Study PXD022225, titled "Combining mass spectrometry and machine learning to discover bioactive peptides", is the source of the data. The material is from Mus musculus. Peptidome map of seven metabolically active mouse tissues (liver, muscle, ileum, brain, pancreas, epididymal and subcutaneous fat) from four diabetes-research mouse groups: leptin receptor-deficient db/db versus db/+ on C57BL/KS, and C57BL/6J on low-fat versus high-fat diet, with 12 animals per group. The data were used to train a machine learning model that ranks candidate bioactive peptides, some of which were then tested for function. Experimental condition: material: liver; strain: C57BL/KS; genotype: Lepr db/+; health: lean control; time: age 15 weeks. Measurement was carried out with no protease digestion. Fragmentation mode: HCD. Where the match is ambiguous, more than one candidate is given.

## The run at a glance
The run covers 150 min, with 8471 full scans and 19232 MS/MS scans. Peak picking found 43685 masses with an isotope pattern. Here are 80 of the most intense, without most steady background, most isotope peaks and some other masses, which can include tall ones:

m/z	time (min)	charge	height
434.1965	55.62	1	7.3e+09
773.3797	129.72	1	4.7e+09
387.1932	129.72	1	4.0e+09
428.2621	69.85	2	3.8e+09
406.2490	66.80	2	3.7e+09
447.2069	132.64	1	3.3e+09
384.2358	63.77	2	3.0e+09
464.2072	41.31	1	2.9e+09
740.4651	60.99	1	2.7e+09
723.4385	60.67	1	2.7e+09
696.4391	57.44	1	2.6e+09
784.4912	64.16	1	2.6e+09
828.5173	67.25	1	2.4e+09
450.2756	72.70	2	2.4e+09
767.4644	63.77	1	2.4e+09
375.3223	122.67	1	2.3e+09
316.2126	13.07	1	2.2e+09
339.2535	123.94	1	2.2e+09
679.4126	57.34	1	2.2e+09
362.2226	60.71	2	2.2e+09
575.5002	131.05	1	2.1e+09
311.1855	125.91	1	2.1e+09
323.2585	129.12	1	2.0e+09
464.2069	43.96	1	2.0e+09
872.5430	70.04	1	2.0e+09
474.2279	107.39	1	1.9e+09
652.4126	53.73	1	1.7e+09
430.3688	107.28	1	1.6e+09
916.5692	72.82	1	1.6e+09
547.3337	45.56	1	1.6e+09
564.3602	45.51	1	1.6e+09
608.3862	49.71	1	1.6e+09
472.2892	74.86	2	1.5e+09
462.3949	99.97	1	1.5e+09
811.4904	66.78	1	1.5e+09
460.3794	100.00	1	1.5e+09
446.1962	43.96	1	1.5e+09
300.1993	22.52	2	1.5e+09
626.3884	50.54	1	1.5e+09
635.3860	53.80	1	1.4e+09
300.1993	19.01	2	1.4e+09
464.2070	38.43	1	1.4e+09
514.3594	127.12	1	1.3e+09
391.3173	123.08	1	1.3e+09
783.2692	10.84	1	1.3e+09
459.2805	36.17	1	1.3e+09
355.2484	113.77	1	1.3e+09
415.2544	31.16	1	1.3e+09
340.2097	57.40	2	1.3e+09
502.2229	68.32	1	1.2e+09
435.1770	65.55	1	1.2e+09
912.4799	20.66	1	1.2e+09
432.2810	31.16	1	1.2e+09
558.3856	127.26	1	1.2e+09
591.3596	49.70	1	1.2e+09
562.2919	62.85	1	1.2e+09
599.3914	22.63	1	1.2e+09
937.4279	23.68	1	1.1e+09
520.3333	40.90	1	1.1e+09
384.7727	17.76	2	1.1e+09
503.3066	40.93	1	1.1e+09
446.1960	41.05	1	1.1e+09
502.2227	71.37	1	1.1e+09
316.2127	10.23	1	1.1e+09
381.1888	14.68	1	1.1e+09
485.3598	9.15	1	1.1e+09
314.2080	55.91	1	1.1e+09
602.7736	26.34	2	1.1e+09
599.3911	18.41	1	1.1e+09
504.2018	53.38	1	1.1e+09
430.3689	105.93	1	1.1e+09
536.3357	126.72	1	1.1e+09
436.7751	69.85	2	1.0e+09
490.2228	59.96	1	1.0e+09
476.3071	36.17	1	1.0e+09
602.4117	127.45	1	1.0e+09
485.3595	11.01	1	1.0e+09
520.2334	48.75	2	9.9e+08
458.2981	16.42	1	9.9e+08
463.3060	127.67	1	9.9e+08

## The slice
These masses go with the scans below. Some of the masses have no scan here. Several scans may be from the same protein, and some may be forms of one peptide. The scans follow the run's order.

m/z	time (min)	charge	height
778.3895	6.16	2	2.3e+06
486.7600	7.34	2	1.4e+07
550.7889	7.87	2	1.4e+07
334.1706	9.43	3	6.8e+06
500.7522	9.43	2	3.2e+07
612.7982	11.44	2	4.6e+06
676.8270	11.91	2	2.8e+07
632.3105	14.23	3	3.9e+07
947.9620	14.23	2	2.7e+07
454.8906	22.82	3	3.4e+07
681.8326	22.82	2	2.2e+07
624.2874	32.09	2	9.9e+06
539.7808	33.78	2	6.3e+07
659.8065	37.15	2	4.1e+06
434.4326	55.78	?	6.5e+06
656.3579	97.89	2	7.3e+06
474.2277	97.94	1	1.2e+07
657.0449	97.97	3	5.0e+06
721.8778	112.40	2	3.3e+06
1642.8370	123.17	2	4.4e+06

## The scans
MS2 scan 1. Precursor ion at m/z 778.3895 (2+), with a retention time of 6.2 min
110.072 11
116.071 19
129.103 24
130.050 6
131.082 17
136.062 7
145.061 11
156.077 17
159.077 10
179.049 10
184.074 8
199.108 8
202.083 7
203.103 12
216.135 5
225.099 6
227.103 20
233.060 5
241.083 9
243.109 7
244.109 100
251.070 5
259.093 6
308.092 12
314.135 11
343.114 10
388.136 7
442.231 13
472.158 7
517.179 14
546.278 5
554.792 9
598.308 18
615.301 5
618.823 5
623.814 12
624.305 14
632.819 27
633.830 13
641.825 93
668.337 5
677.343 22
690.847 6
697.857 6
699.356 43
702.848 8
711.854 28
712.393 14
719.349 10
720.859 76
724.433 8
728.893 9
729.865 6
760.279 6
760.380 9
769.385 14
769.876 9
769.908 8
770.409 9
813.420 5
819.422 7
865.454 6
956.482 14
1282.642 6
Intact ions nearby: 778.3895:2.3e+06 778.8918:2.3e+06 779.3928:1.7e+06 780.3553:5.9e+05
Call: SAPESKHKSSLNSSP
Conf.: 0.99
Alternative assignments: none in contention
Source protein: Dolichyl-diphosphooligosaccharide--protein glycosyltransferase subunit STT3B (Stt3b, Q3TDQ1)
Peak labels: imm H at 110.072, y1 at 116.071, a2 at 131.082, b2 at 159.077, internal NS-H2O at 184.074, internal PE-CO at 199.108, internal NS at 202.083, y2 at 203.103, internal SK at 216.135, internal PE at 227.103, internal PES at 314.135, internal PESK at 442.231, b12²⁺ at 633.830, y12-H2O²⁺ at 641.825, b13-H2O²⁺ at 668.337, b13²⁺ at 677.343, y13-NH3²⁺ at 690.847, y13²⁺ at 699.356, b14-H2O²⁺ at 711.854, b7-H2O at 719.349, b14²⁺ at 720.859, parent-H2O²⁺ at 769.385, parent-NH3²⁺ at 769.876, y8 at 819.422, b8 at 865.454, y9 at 956.482, y12-H2O at 1282.642

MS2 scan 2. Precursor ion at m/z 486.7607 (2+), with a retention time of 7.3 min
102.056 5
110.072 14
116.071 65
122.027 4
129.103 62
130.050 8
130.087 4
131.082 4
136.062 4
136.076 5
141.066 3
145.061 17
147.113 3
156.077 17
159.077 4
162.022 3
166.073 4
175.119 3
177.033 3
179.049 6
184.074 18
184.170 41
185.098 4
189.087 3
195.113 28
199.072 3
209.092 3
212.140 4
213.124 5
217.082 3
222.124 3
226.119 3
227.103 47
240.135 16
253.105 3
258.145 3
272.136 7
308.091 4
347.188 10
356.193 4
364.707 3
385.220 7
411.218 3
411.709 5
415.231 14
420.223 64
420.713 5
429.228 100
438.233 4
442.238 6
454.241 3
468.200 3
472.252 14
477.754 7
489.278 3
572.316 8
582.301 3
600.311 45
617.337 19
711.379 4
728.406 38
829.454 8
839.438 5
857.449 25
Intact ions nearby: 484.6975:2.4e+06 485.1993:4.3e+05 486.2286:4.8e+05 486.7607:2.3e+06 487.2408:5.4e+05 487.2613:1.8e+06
Call: RDLSQKEP
Conf.: 0.95
Alternative assignments: none in contention
Source protein: Sedoheptulokinase (Shpk, Q9D5J6)
Peak labels: imm E at 102.056, y1 at 116.071, y2-H2O at 227.103, internal KE-H2O at 240.135, internal KE at 258.145, b2 at 272.136, b6-NH3²⁺ at 356.193, b6²⁺ at 364.707, b3 at 385.220, b7-H2O²⁺ at 420.223, b7-NH3²⁺ at 420.713, b7²⁺ at 429.228, b4-H2O at 454.241, b4 at 472.252, parent-H2O²⁺ at 477.754, a5 at 572.316, b5-H2O at 582.301, b5 at 600.311, b6-NH3 at 711.379, b6 at 728.406, a7 at 829.454, b7-H2O at 839.438, b7 at 857.449

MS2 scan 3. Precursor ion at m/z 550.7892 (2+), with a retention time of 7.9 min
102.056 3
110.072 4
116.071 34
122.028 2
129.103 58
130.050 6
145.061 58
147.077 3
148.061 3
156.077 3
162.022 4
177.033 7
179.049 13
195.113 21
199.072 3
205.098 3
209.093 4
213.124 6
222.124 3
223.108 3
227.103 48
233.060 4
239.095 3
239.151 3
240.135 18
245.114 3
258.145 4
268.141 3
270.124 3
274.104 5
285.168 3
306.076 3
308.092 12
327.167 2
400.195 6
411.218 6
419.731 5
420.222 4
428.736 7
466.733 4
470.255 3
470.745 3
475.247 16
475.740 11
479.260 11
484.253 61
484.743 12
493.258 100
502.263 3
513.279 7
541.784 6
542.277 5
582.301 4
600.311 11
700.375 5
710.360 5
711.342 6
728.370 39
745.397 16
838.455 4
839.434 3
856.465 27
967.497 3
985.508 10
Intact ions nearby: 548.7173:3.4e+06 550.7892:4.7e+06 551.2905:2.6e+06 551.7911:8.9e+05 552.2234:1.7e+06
Against scan 2, this peptide measures about 128.06 Da heavier. The peaks in common include scan 2's y1. Shifted by that mass: that scan's b2 to 400.195 (b3 here), b3 to 513.279 (b4 here), b4 to 600.311 (b5 here), b5 to 728.370 (b6 here), b6 to 856.465 (b7 here).
Call: QRDLSQKEP
Conf.: 0.99
Alternative assignments: none in contention
Source protein: Sedoheptulokinase (Shpk, Q9D5J6)
Peak labels: imm E at 102.056, y1 at 116.071, y2-H2O at 227.103, internal KE-H2O at 240.135, y2 at 245.114, internal KE at 258.145, b2-NH3 at 268.141, b2 at 285.168, b3 at 400.195, b7-H2O²⁺ at 419.731, b7-NH3²⁺ at 420.222, b7²⁺ at 428.736, b8-H2O²⁺ at 484.253, b8-NH3²⁺ at 484.743, b8²⁺ at 493.258, b4 at 513.279, parent-H2O²⁺ at 541.784, parent-NH3²⁺ at 542.277, b5-H2O at 582.301, b5 at 600.311, a6 at 700.375, b6-H2O at 710.360, b6-NH3 at 711.342, b6 at 728.370, b7-H2O at 838.455, b7-NH3 at 839.434, b7 at 856.465, b8-H2O at 967.497, b8 at 985.508

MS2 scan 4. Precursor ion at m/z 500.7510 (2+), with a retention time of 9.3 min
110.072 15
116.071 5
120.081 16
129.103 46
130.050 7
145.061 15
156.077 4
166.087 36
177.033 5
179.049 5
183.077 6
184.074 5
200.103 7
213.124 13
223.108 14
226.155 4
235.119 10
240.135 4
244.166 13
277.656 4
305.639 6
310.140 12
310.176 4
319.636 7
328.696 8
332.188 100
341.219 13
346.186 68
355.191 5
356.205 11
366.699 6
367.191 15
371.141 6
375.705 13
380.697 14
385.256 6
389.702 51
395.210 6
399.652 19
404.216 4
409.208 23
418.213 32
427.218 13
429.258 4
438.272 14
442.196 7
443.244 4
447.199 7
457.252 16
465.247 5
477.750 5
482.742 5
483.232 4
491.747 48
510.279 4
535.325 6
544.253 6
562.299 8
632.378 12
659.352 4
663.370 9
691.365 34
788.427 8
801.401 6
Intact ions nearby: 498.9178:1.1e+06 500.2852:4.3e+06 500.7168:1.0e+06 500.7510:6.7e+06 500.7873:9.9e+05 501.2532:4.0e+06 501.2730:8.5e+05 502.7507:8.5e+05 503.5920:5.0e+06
Call: AQRTPHSGF
Conf.: 0.99
Alternative assignments: none in contention
Source protein: Interferon-induced transmembrane protein 2 (Ifitm2, Q99J93)
Peak labels: imm H at 110.072, imm F at 120.081, internal SG at 145.061, y1 at 166.087, b2-NH3 at 183.077, b2 at 200.103, y2 at 223.108, internal PH at 235.119, b5²⁺ at 277.656, y3 at 310.140, b6²⁺ at 346.186, b3 at 356.205, b7-H2O²⁺ at 380.697, b7²⁺ at 389.702, b8-H2O²⁺ at 409.208, b8²⁺ at 418.213, a4 at 429.258, y4 at 447.199, b4 at 457.252, parent-H2O²⁺ at 491.747, y5 at 544.253, a6 at 663.370, b6 at 691.365, y7 at 801.401

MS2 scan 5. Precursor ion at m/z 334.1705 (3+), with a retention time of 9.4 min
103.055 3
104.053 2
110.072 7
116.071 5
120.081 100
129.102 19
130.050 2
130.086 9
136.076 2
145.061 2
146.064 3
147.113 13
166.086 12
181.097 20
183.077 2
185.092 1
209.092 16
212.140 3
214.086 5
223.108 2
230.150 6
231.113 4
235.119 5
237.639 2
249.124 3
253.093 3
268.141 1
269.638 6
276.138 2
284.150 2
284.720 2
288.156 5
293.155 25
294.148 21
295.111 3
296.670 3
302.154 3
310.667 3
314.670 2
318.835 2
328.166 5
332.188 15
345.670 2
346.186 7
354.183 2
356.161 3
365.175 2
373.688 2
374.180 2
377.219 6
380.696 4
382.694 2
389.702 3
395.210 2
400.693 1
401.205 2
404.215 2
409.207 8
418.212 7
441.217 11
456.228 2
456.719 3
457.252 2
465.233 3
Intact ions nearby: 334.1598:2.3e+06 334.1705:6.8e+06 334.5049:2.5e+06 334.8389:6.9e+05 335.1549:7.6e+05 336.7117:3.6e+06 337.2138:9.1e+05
The same neutral mass as scan 4, at another charge and at about the same time. Shared peaks include that scan's b4, b6²⁺, b7²⁺, b8²⁺, y1 and y2.
Call: AQRTPHSGF
Conf.: 0.99
Alternative assignments: none in contention
Source protein: Interferon-induced transmembrane protein 2 (Ifitm2, Q99J93)
Peak labels: imm H at 110.072, imm F at 120.081, y1 at 166.086, b2-NH3 at 183.077, y2 at 223.108, parent-H2O³⁺ at 328.166, b6²⁺ at 346.186, b7-H2O²⁺ at 380.696, b7²⁺ at 389.702, y7²⁺ at 401.205, b8-H2O²⁺ at 409.207, b8²⁺ at 418.212, y8-H2O²⁺ at 456.228, y8-NH3²⁺ at 456.719, b4 at 457.252, y8²⁺ at 465.233

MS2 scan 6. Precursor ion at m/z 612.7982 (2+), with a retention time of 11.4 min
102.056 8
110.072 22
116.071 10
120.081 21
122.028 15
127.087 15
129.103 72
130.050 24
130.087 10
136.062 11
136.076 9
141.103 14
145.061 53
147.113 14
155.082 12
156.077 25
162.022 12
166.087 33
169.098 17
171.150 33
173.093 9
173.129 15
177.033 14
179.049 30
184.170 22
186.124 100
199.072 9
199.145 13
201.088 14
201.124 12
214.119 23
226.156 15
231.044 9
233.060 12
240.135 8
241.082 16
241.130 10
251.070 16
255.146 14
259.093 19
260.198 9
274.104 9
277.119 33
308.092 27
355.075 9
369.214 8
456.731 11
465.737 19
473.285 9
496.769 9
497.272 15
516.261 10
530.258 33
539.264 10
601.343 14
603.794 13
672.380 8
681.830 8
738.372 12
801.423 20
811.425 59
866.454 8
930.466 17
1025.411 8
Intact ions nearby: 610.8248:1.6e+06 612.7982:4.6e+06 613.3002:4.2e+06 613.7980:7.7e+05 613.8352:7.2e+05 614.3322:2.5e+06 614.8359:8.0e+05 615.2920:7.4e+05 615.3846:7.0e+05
Call: TRSKQAEEEF
Conf.: 0.99
Alternative assignments: none in contention
Source protein: Threonine--tRNA ligase 1, cytoplasmic (Tars1, Q9D0R2)
Peak labels: imm E at 102.056, imm F at 120.081, y1 at 166.087, b2-NH3 at 241.130, y2-H2O at 277.119, b8-H2O²⁺ at 456.731, b8²⁺ at 465.737, b4 at 473.285, b9²⁺ at 530.258, b5 at 601.343, parent-H2O²⁺ at 603.794, b6 at 672.380, b7 at 801.423, b8 at 930.466

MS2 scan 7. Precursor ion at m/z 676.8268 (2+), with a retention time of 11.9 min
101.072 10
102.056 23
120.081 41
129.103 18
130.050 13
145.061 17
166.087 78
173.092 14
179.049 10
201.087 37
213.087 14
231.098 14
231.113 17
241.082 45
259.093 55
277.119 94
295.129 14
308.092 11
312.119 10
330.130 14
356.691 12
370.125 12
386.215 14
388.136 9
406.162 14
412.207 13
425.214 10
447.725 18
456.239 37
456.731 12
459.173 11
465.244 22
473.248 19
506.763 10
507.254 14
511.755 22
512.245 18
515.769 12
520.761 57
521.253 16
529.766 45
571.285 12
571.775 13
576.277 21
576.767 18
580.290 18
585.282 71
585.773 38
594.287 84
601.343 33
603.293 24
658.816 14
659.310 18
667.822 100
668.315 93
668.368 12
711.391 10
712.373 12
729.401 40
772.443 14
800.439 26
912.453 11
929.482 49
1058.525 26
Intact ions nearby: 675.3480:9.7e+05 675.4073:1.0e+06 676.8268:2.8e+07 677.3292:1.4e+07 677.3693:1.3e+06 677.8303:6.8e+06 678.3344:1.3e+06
Against scan 6, this peptide measures about 128.06 Da heavier. Recurring here: that scan's y1. Shifted by that mass: scan 6's b4 to 601.343 (b5 here), b5 to 729.401 (b6 here), b6 to 800.439 (b7 here), b7 to 929.482 (b8 here), b8 to 1058.525 (b9 here).
Call: QTRSKQAEEEF
Conf.: 0.99
Alternative assignments: none in contention
Source protein: Threonine--tRNA ligase 1, cytoplasmic (Tars1, Q9D0R2)
Peak labels: a1 at 101.072, imm E at 102.056, imm F at 120.081, y1 at 166.087, internal AE-CO at 173.092, internal AE at 201.087, b2-NH3 at 213.087, internal EE-CO at 231.098, internal EE-H2O at 241.082, internal EE at 259.093, y2-H2O at 277.119, y2 at 295.129, internal AEE-H2O at 312.119, internal AEE at 330.130, b6-NH3²⁺ at 356.691, internal EEE-H2O at 370.125, b3 at 386.215, internal EEE at 388.136, y3-H2O at 406.162, b8-H2O²⁺ at 456.239, b8-NH3²⁺ at 456.731, internal AEEE at 459.173, b8²⁺ at 465.244, b4 at 473.248, b9-H2O²⁺ at 520.761, b9-NH3²⁺ at 521.253, b9²⁺ at 529.766, b10-H2O²⁺ at 585.282, b10-NH3²⁺ at 585.773, b10²⁺ at 594.287, b5 at 601.343, parent-H2O²⁺ at 667.822, parent-NH3²⁺ at 668.315, b6-H2O at 711.391, b6-NH3 at 712.373, b6 at 729.401, a7 at 772.443, b7 at 800.439, b8-NH3 at 912.453, b8 at 929.482, b9 at 1058.525

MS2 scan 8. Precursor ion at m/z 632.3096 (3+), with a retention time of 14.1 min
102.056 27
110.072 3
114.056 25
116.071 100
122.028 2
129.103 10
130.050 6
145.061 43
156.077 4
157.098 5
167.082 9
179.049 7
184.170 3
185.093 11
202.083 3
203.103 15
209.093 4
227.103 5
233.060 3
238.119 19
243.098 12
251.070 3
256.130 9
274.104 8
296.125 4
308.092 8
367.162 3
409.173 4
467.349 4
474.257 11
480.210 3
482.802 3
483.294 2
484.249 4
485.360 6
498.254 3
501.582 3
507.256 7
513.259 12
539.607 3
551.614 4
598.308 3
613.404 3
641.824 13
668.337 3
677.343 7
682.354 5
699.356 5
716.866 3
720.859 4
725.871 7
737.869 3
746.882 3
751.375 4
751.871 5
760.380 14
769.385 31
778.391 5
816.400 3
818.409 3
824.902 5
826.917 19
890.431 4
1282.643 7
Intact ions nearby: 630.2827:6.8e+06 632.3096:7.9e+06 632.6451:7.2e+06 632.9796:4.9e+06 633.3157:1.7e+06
Compared with scan 1, this peptide measures about 339.14 Da heavier. Recurring here: scan 1's y1, y2 and y13²⁺. Shifted by that mass, divided by the ion's charge: that scan's b14²⁺ to 890.431 (b17²⁺ here).
Call: (+42.01)-AEPSAPESKHKSSLNSSP
Conf.: 0.90
Alternative assignments: none in contention
Source protein: Dolichyl-diphosphooligosaccharide--protein glycosyltransferase subunit STT3B (Stt3b, Q3TDQ1)
Peak labels: imm E at 102.056, imm H at 110.072, b1 at 114.056, y1 at 116.071, y2-H2O at 185.093, internal NS at 202.083, y2 at 203.103, internal EP-H2O at 209.093, internal EP at 227.103, internal PSA-H2O at 238.119, b2 at 243.098, internal PSA at 256.130, b4-H2O at 409.173, b5-H2O at 480.210, y16³⁺ at 551.614, y12-H2O²⁺ at 641.824, y13²⁺ at 699.356, y14-H2O²⁺ at 725.871, b14-NH3²⁺ at 737.869, y15-H2O²⁺ at 769.385, y15²⁺ at 778.391, y16-NH3²⁺ at 818.409, y16²⁺ at 826.917, b17²⁺ at 890.431, y12-H2O at 1282.643

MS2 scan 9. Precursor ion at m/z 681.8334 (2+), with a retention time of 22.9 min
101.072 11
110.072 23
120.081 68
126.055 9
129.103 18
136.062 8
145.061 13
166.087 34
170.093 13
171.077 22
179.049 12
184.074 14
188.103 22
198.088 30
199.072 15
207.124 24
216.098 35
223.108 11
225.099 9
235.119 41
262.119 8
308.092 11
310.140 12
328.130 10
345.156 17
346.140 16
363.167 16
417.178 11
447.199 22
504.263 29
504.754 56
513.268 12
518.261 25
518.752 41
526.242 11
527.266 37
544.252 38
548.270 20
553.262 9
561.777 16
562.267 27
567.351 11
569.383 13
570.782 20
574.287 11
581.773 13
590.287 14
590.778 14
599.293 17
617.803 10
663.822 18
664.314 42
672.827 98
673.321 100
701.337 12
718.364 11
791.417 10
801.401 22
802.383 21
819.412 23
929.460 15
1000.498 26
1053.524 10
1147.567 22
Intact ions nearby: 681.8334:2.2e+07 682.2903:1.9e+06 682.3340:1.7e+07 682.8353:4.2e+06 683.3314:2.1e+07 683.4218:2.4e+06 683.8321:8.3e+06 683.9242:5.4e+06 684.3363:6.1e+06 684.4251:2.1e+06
Against scan 5, the neutral mass is about 362.16 Da heavier. Recurring here: that scan's y1 and y2. Shifted by that mass, divided by the ion's charge: scan 5's b4 to 819.412 (b7 here), b6²⁺ to 527.266 (b9²⁺ here), b7²⁺ to 570.782 (b10²⁺ here), b8²⁺ to 599.293 (b11²⁺ here).
Call: QSFAQRTPHSGF
Conf.: 0.99
Alternative assignments: none in contention
Source protein: Interferon-induced transmembrane protein 2 (Ifitm2, Q99J93)
Peak labels: a1 at 101.072, imm H at 110.072, imm F at 120.081, internal SG at 145.061, y1 at 166.087, a2 at 188.103, b2-H2O at 198.088, b2-NH3 at 199.072, internal PH-CO at 207.124, b2 at 216.098, y2 at 223.108, internal HS at 225.099, internal PH at 235.119, y3 at 310.140, b3-H2O at 345.156, b3-NH3 at 346.140, b3 at 363.167, b4-NH3 at 417.178, y4 at 447.199, b9-H2O²⁺ at 518.261, b9-NH3²⁺ at 518.752, y5-H2O at 526.242, b9²⁺ at 527.266, y5 at 544.252, b10-H2O²⁺ at 561.777, b5 at 562.267, b10²⁺ at 570.782, y10²⁺ at 574.287, b11-H2O²⁺ at 590.287, b11-NH3²⁺ at 590.778, b11²⁺ at 599.293, y11²⁺ at 617.803, parent-H2O²⁺ at 672.827, parent-NH3²⁺ at 673.321, b6-NH3 at 701.337, b6 at 718.364, a7 at 791.417, y7 at 801.401, b7-NH3 at 802.383, b7 at 819.412, y8 at 929.460, y9 at 1000.498, b9 at 1053.524, y10 at 1147.567

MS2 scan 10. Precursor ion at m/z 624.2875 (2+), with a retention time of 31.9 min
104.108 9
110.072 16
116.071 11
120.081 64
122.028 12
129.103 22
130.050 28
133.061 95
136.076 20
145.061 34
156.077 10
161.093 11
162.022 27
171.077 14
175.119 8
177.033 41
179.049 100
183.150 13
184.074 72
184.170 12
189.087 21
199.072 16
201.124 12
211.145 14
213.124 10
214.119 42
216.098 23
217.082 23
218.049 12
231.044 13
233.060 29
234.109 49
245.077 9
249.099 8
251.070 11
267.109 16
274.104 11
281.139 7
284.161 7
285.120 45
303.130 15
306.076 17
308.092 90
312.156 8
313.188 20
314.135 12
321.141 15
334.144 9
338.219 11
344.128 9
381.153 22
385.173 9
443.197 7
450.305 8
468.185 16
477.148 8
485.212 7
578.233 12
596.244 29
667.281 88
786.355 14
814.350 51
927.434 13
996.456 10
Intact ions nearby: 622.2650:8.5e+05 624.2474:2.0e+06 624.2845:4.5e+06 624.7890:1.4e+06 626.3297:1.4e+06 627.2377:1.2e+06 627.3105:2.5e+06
Call: (+42.01)-SHNSQAFLSTN
Conf.: 0.99
Alternative assignments: none in contention
Source protein: Interferon-induced transmembrane protein 2 (Ifitm2, Q99J93)
Peak labels: imm H at 110.072, imm F at 120.081, b1 at 130.050, y1 at 133.061, internal ST-CO at 161.093, internal ST-H2O at 171.077, internal ST at 189.087, internal LS at 201.124, y2-H2O at 216.098, y2-NH3 at 217.082, y2 at 234.109, b2-H2O at 249.099, b2 at 267.109, y3-H2O at 303.130, y3 at 321.141, b6²⁺ at 334.144, b3 at 381.153, b4 at 468.185, b5-H2O at 578.233, b5 at 596.244, b6 at 667.281, a7 at 786.355, b7 at 814.350, b8 at 927.434, b9-H2O at 996.456

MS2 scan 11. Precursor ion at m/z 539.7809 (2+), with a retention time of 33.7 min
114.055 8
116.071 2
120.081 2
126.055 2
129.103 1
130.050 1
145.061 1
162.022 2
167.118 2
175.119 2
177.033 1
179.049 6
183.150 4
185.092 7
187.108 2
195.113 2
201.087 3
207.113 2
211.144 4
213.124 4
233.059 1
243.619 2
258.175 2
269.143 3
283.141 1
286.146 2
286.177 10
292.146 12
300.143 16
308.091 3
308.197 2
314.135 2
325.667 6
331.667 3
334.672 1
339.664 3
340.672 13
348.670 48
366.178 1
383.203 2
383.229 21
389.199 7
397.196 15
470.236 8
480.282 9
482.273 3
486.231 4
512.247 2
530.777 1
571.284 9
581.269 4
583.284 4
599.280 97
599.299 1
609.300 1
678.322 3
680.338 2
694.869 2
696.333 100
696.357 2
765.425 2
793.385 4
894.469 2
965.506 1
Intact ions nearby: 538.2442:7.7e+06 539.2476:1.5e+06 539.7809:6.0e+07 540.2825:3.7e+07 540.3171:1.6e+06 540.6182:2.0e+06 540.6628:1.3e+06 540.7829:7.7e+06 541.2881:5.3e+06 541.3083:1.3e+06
Call: unidentified

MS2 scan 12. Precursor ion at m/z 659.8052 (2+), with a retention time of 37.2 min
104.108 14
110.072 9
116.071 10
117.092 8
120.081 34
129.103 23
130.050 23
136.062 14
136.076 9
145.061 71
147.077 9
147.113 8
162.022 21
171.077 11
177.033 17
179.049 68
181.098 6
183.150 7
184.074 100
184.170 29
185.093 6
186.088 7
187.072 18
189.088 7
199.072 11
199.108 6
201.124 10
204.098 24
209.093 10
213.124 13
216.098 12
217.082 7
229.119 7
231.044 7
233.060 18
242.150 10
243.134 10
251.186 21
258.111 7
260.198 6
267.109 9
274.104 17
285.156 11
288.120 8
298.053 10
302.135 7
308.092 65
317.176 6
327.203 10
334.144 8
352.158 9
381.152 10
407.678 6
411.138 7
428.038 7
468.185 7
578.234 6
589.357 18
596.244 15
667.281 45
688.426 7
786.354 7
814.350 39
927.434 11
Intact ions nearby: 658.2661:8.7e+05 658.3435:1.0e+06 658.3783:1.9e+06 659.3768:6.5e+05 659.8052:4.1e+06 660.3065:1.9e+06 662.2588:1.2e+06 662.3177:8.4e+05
Against scan 10, the neutral mass is about 71.04 Da heavier. Shared peaks include that scan's b2, b3, b4, b5, b6, b6²⁺, b7 and b8. Shifted by that mass: that scan's y1 to 204.098 (y2 here).
Call: (+42.01)-SHNSQAFLSTNA
Conf.: 0.99
Alternative assignments: none in contention
Source protein: Interferon-induced transmembrane protein 2 (Ifitm2, Q99J93)
Peak labels: imm H at 110.072, imm F at 120.081, b1 at 130.050, y2-H2O at 186.088, y2-NH3 at 187.072, y2 at 204.098, b2 at 267.109, y3-NH3 at 288.120, b6²⁺ at 334.144, b3 at 381.152, b7²⁺ at 407.678, b4 at 468.185, b5-H2O at 578.234, b5 at 596.244, b6 at 667.281, a7 at 786.354, b7 at 814.350, b8 at 927.434

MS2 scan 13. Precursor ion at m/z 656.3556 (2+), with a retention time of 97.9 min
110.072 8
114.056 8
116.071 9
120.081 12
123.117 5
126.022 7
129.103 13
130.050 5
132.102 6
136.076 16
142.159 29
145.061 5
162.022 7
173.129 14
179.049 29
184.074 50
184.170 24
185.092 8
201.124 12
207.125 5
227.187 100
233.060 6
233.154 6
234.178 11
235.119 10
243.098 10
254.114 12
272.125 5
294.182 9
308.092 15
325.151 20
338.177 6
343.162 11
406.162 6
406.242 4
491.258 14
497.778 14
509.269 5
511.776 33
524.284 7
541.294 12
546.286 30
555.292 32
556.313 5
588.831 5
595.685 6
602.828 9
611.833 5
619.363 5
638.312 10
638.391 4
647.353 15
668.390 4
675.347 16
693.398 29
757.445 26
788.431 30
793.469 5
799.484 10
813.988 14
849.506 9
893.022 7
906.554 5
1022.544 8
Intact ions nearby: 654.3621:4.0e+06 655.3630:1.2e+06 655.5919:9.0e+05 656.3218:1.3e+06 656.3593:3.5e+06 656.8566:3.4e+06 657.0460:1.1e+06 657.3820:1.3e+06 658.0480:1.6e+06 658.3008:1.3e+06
Call: (+42.01)-AEYLRLPHSLA
Conf.: 0.99
Alternative assignments: none in contention
Source protein: Peroxisomal bifunctional enzyme (Ehhadh, Q9DBM2)
Peak labels: imm H at 110.072, b1 at 114.056, imm Y at 136.076, b2 at 243.098, b5²⁺ at 338.177, b3 at 406.162, b8²⁺ at 511.776, y5 at 524.284, b9-H2O²⁺ at 546.286, b9²⁺ at 555.292, b10-H2O²⁺ at 602.828, b10²⁺ at 611.833, y6-H2O at 619.363, parent-H2O²⁺ at 647.353, b5 at 675.347, b6 at 788.431, y7 at 793.469, y8 at 906.554, b8 at 1022.544

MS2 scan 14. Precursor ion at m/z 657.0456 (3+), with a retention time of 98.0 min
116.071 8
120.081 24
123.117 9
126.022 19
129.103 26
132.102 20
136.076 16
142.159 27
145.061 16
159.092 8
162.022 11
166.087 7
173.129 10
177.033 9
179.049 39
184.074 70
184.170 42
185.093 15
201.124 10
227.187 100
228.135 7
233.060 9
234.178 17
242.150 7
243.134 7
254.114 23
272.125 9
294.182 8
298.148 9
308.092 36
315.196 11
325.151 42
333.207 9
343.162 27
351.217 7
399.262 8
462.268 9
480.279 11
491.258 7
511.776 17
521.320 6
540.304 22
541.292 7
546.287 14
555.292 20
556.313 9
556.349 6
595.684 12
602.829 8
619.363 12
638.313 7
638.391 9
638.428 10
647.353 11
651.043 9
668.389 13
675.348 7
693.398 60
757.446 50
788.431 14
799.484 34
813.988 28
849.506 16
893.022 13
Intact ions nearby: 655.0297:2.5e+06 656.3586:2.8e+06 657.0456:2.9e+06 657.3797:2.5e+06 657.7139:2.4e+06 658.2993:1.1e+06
Call: (+42.01)-AASAIKGLSALRSSTGRPIA
Conf.: 0.90
Alternative assignments: none in contention
Source protein: SRA stem-loop-interacting RNA-binding protein, mitochondrial (Slirp, Q9D8T7)
Peak labels: b2 at 185.093, b3-H2O at 254.114, b3 at 272.125, b4-H2O at 325.151, b4 at 343.162, y11-NH3²⁺ at 556.313, y18³⁺ at 595.684, y19³⁺ at 619.363, parent-H2O³⁺ at 651.043, y14²⁺ at 693.398, y15²⁺ at 757.446, y8 at 788.431, y16²⁺ at 813.988, y17²⁺ at 849.506, y18²⁺ at 893.022

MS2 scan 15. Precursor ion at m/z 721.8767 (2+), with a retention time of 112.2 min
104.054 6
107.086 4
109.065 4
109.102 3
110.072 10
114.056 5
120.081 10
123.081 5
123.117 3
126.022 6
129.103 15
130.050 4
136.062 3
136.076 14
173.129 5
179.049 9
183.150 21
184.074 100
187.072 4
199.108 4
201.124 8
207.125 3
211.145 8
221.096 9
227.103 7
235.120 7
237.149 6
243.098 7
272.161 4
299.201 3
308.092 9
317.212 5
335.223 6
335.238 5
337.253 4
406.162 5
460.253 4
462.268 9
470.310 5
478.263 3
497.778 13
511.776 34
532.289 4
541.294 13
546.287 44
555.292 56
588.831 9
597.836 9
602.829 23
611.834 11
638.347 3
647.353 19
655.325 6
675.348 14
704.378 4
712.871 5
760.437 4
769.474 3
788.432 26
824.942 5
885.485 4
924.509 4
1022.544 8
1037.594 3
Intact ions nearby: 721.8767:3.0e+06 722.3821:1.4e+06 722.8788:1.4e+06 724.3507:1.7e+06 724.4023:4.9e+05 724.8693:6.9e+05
Compared with scan 13, the neutral mass is about 131.04 Da heavier. Recurring here: that scan's b2, b3, b5, b6, b8, b8²⁺, b9²⁺ and b10²⁺. Shifted by that mass: that scan's y5 to 655.325 (y6 here), y7 to 924.509 (y8 here), y8 to 1037.594 (y9 here).
Call: (+42.01)-AEYLRLPHSLAM
Conf.: 0.99
Alternative assignments: none in contention
Source protein: Peroxisomal bifunctional enzyme (Ehhadh, Q9DBM2)
Peak labels: imm M at 104.054, imm H at 110.072, b1 at 114.056, imm Y at 136.076, internal SL-CO at 173.129, internal LP-CO at 183.150, internal SL at 201.124, internal PH-CO at 207.125, internal LP at 211.145, y2 at 221.096, internal PH at 235.120, b2 at 243.098, internal SLA at 272.161, b3 at 406.162, b8²⁺ at 511.776, b9-H2O²⁺ at 546.287, b9²⁺ at 555.292, b10-H2O²⁺ at 602.829, b10²⁺ at 611.834, b11-H2O²⁺ at 638.347, b11²⁺ at 647.353, y6 at 655.325, b5 at 675.348, parent-H2O²⁺ at 712.871, a6 at 760.437, b6 at 788.432, b7 at 885.485, y8 at 924.509, b8 at 1022.544, y9 at 1037.594

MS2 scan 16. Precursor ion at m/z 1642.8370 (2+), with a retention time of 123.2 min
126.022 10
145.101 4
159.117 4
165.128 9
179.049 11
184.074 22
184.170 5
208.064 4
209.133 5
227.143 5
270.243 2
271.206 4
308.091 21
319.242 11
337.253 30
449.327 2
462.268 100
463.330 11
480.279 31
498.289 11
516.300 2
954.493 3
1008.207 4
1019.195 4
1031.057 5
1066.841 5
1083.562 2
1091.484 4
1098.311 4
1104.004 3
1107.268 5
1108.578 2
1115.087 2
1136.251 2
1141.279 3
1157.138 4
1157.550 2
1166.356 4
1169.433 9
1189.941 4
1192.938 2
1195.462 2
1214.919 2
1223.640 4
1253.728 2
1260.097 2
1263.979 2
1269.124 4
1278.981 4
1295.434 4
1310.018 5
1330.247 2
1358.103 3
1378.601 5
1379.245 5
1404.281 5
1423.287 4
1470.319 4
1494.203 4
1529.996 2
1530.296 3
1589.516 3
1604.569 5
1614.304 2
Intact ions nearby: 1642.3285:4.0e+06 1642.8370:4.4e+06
Call: unidentified

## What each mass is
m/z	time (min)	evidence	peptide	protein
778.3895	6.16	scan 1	SAPESKHKSSLNSSP	Stt3b
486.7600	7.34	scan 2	RDLSQKEP	Shpk
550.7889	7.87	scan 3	QRDLSQKEP	Shpk
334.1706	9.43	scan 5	AQRTPHSGF	Ifitm2
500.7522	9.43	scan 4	AQRTPHSGF	Ifitm2
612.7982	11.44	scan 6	TRSKQAEEEF	Tars1
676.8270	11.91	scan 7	QTRSKQAEEEF	Tars1
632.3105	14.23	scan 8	(+42.01)-AEPSAPESKHKSSLNSSP	Stt3b
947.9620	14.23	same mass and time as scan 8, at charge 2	(+42.01)-AEPSAPESKHKSSLNSSP	Stt3b
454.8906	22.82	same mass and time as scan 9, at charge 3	QSFAQRTPHSGF	Ifitm2
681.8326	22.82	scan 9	QSFAQRTPHSGF	Ifitm2
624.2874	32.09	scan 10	(+42.01)-SHNSQAFLSTN	Ifitm2
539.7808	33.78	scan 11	not assigned	-
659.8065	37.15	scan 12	(+42.01)-SHNSQAFLSTNA	Ifitm2
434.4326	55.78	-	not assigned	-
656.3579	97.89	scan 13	(+42.01)-AEYLRLPHSLA	Ehhadh
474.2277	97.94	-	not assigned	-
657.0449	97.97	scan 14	(+42.01)-AASAIKGLSALRSSTGRPIA	Slirp
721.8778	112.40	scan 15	(+42.01)-AEYLRLPHSLAM	Ehhadh
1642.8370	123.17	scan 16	not assigned	-

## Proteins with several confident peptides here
- Scans 1 and 8: 2 peptides of Dolichyl-diphosphooligosaccharide--protein glycosyltransferase subunit STT3B (Stt3b, Q3TDQ1). These scans cover residues 2-19 of its 823 residues.
- Scans 2 and 3: 2 peptides of Sedoheptulokinase (Shpk, Q9D5J6). These scans cover residues 468-476 of its 476 residues.
- Scans 4, 5, 9, 10 and 12: 4 peptides of Interferon-induced transmembrane protein 2 (Ifitm2, Q99J93). These scans cover residues 2-13 and 133-144 of its 144 residues.
- Scans 6 and 7: 2 peptides of Threonine--tRNA ligase 1, cytoplasmic (Tars1, Q9D0R2). These scans cover residues 712-722 of its 722 residues.
- Scans 13 and 15: 2 peptides of Peroxisomal bifunctional enzyme (Ehhadh, Q9DBM2). These scans cover residues 2-13 of its 718 residues.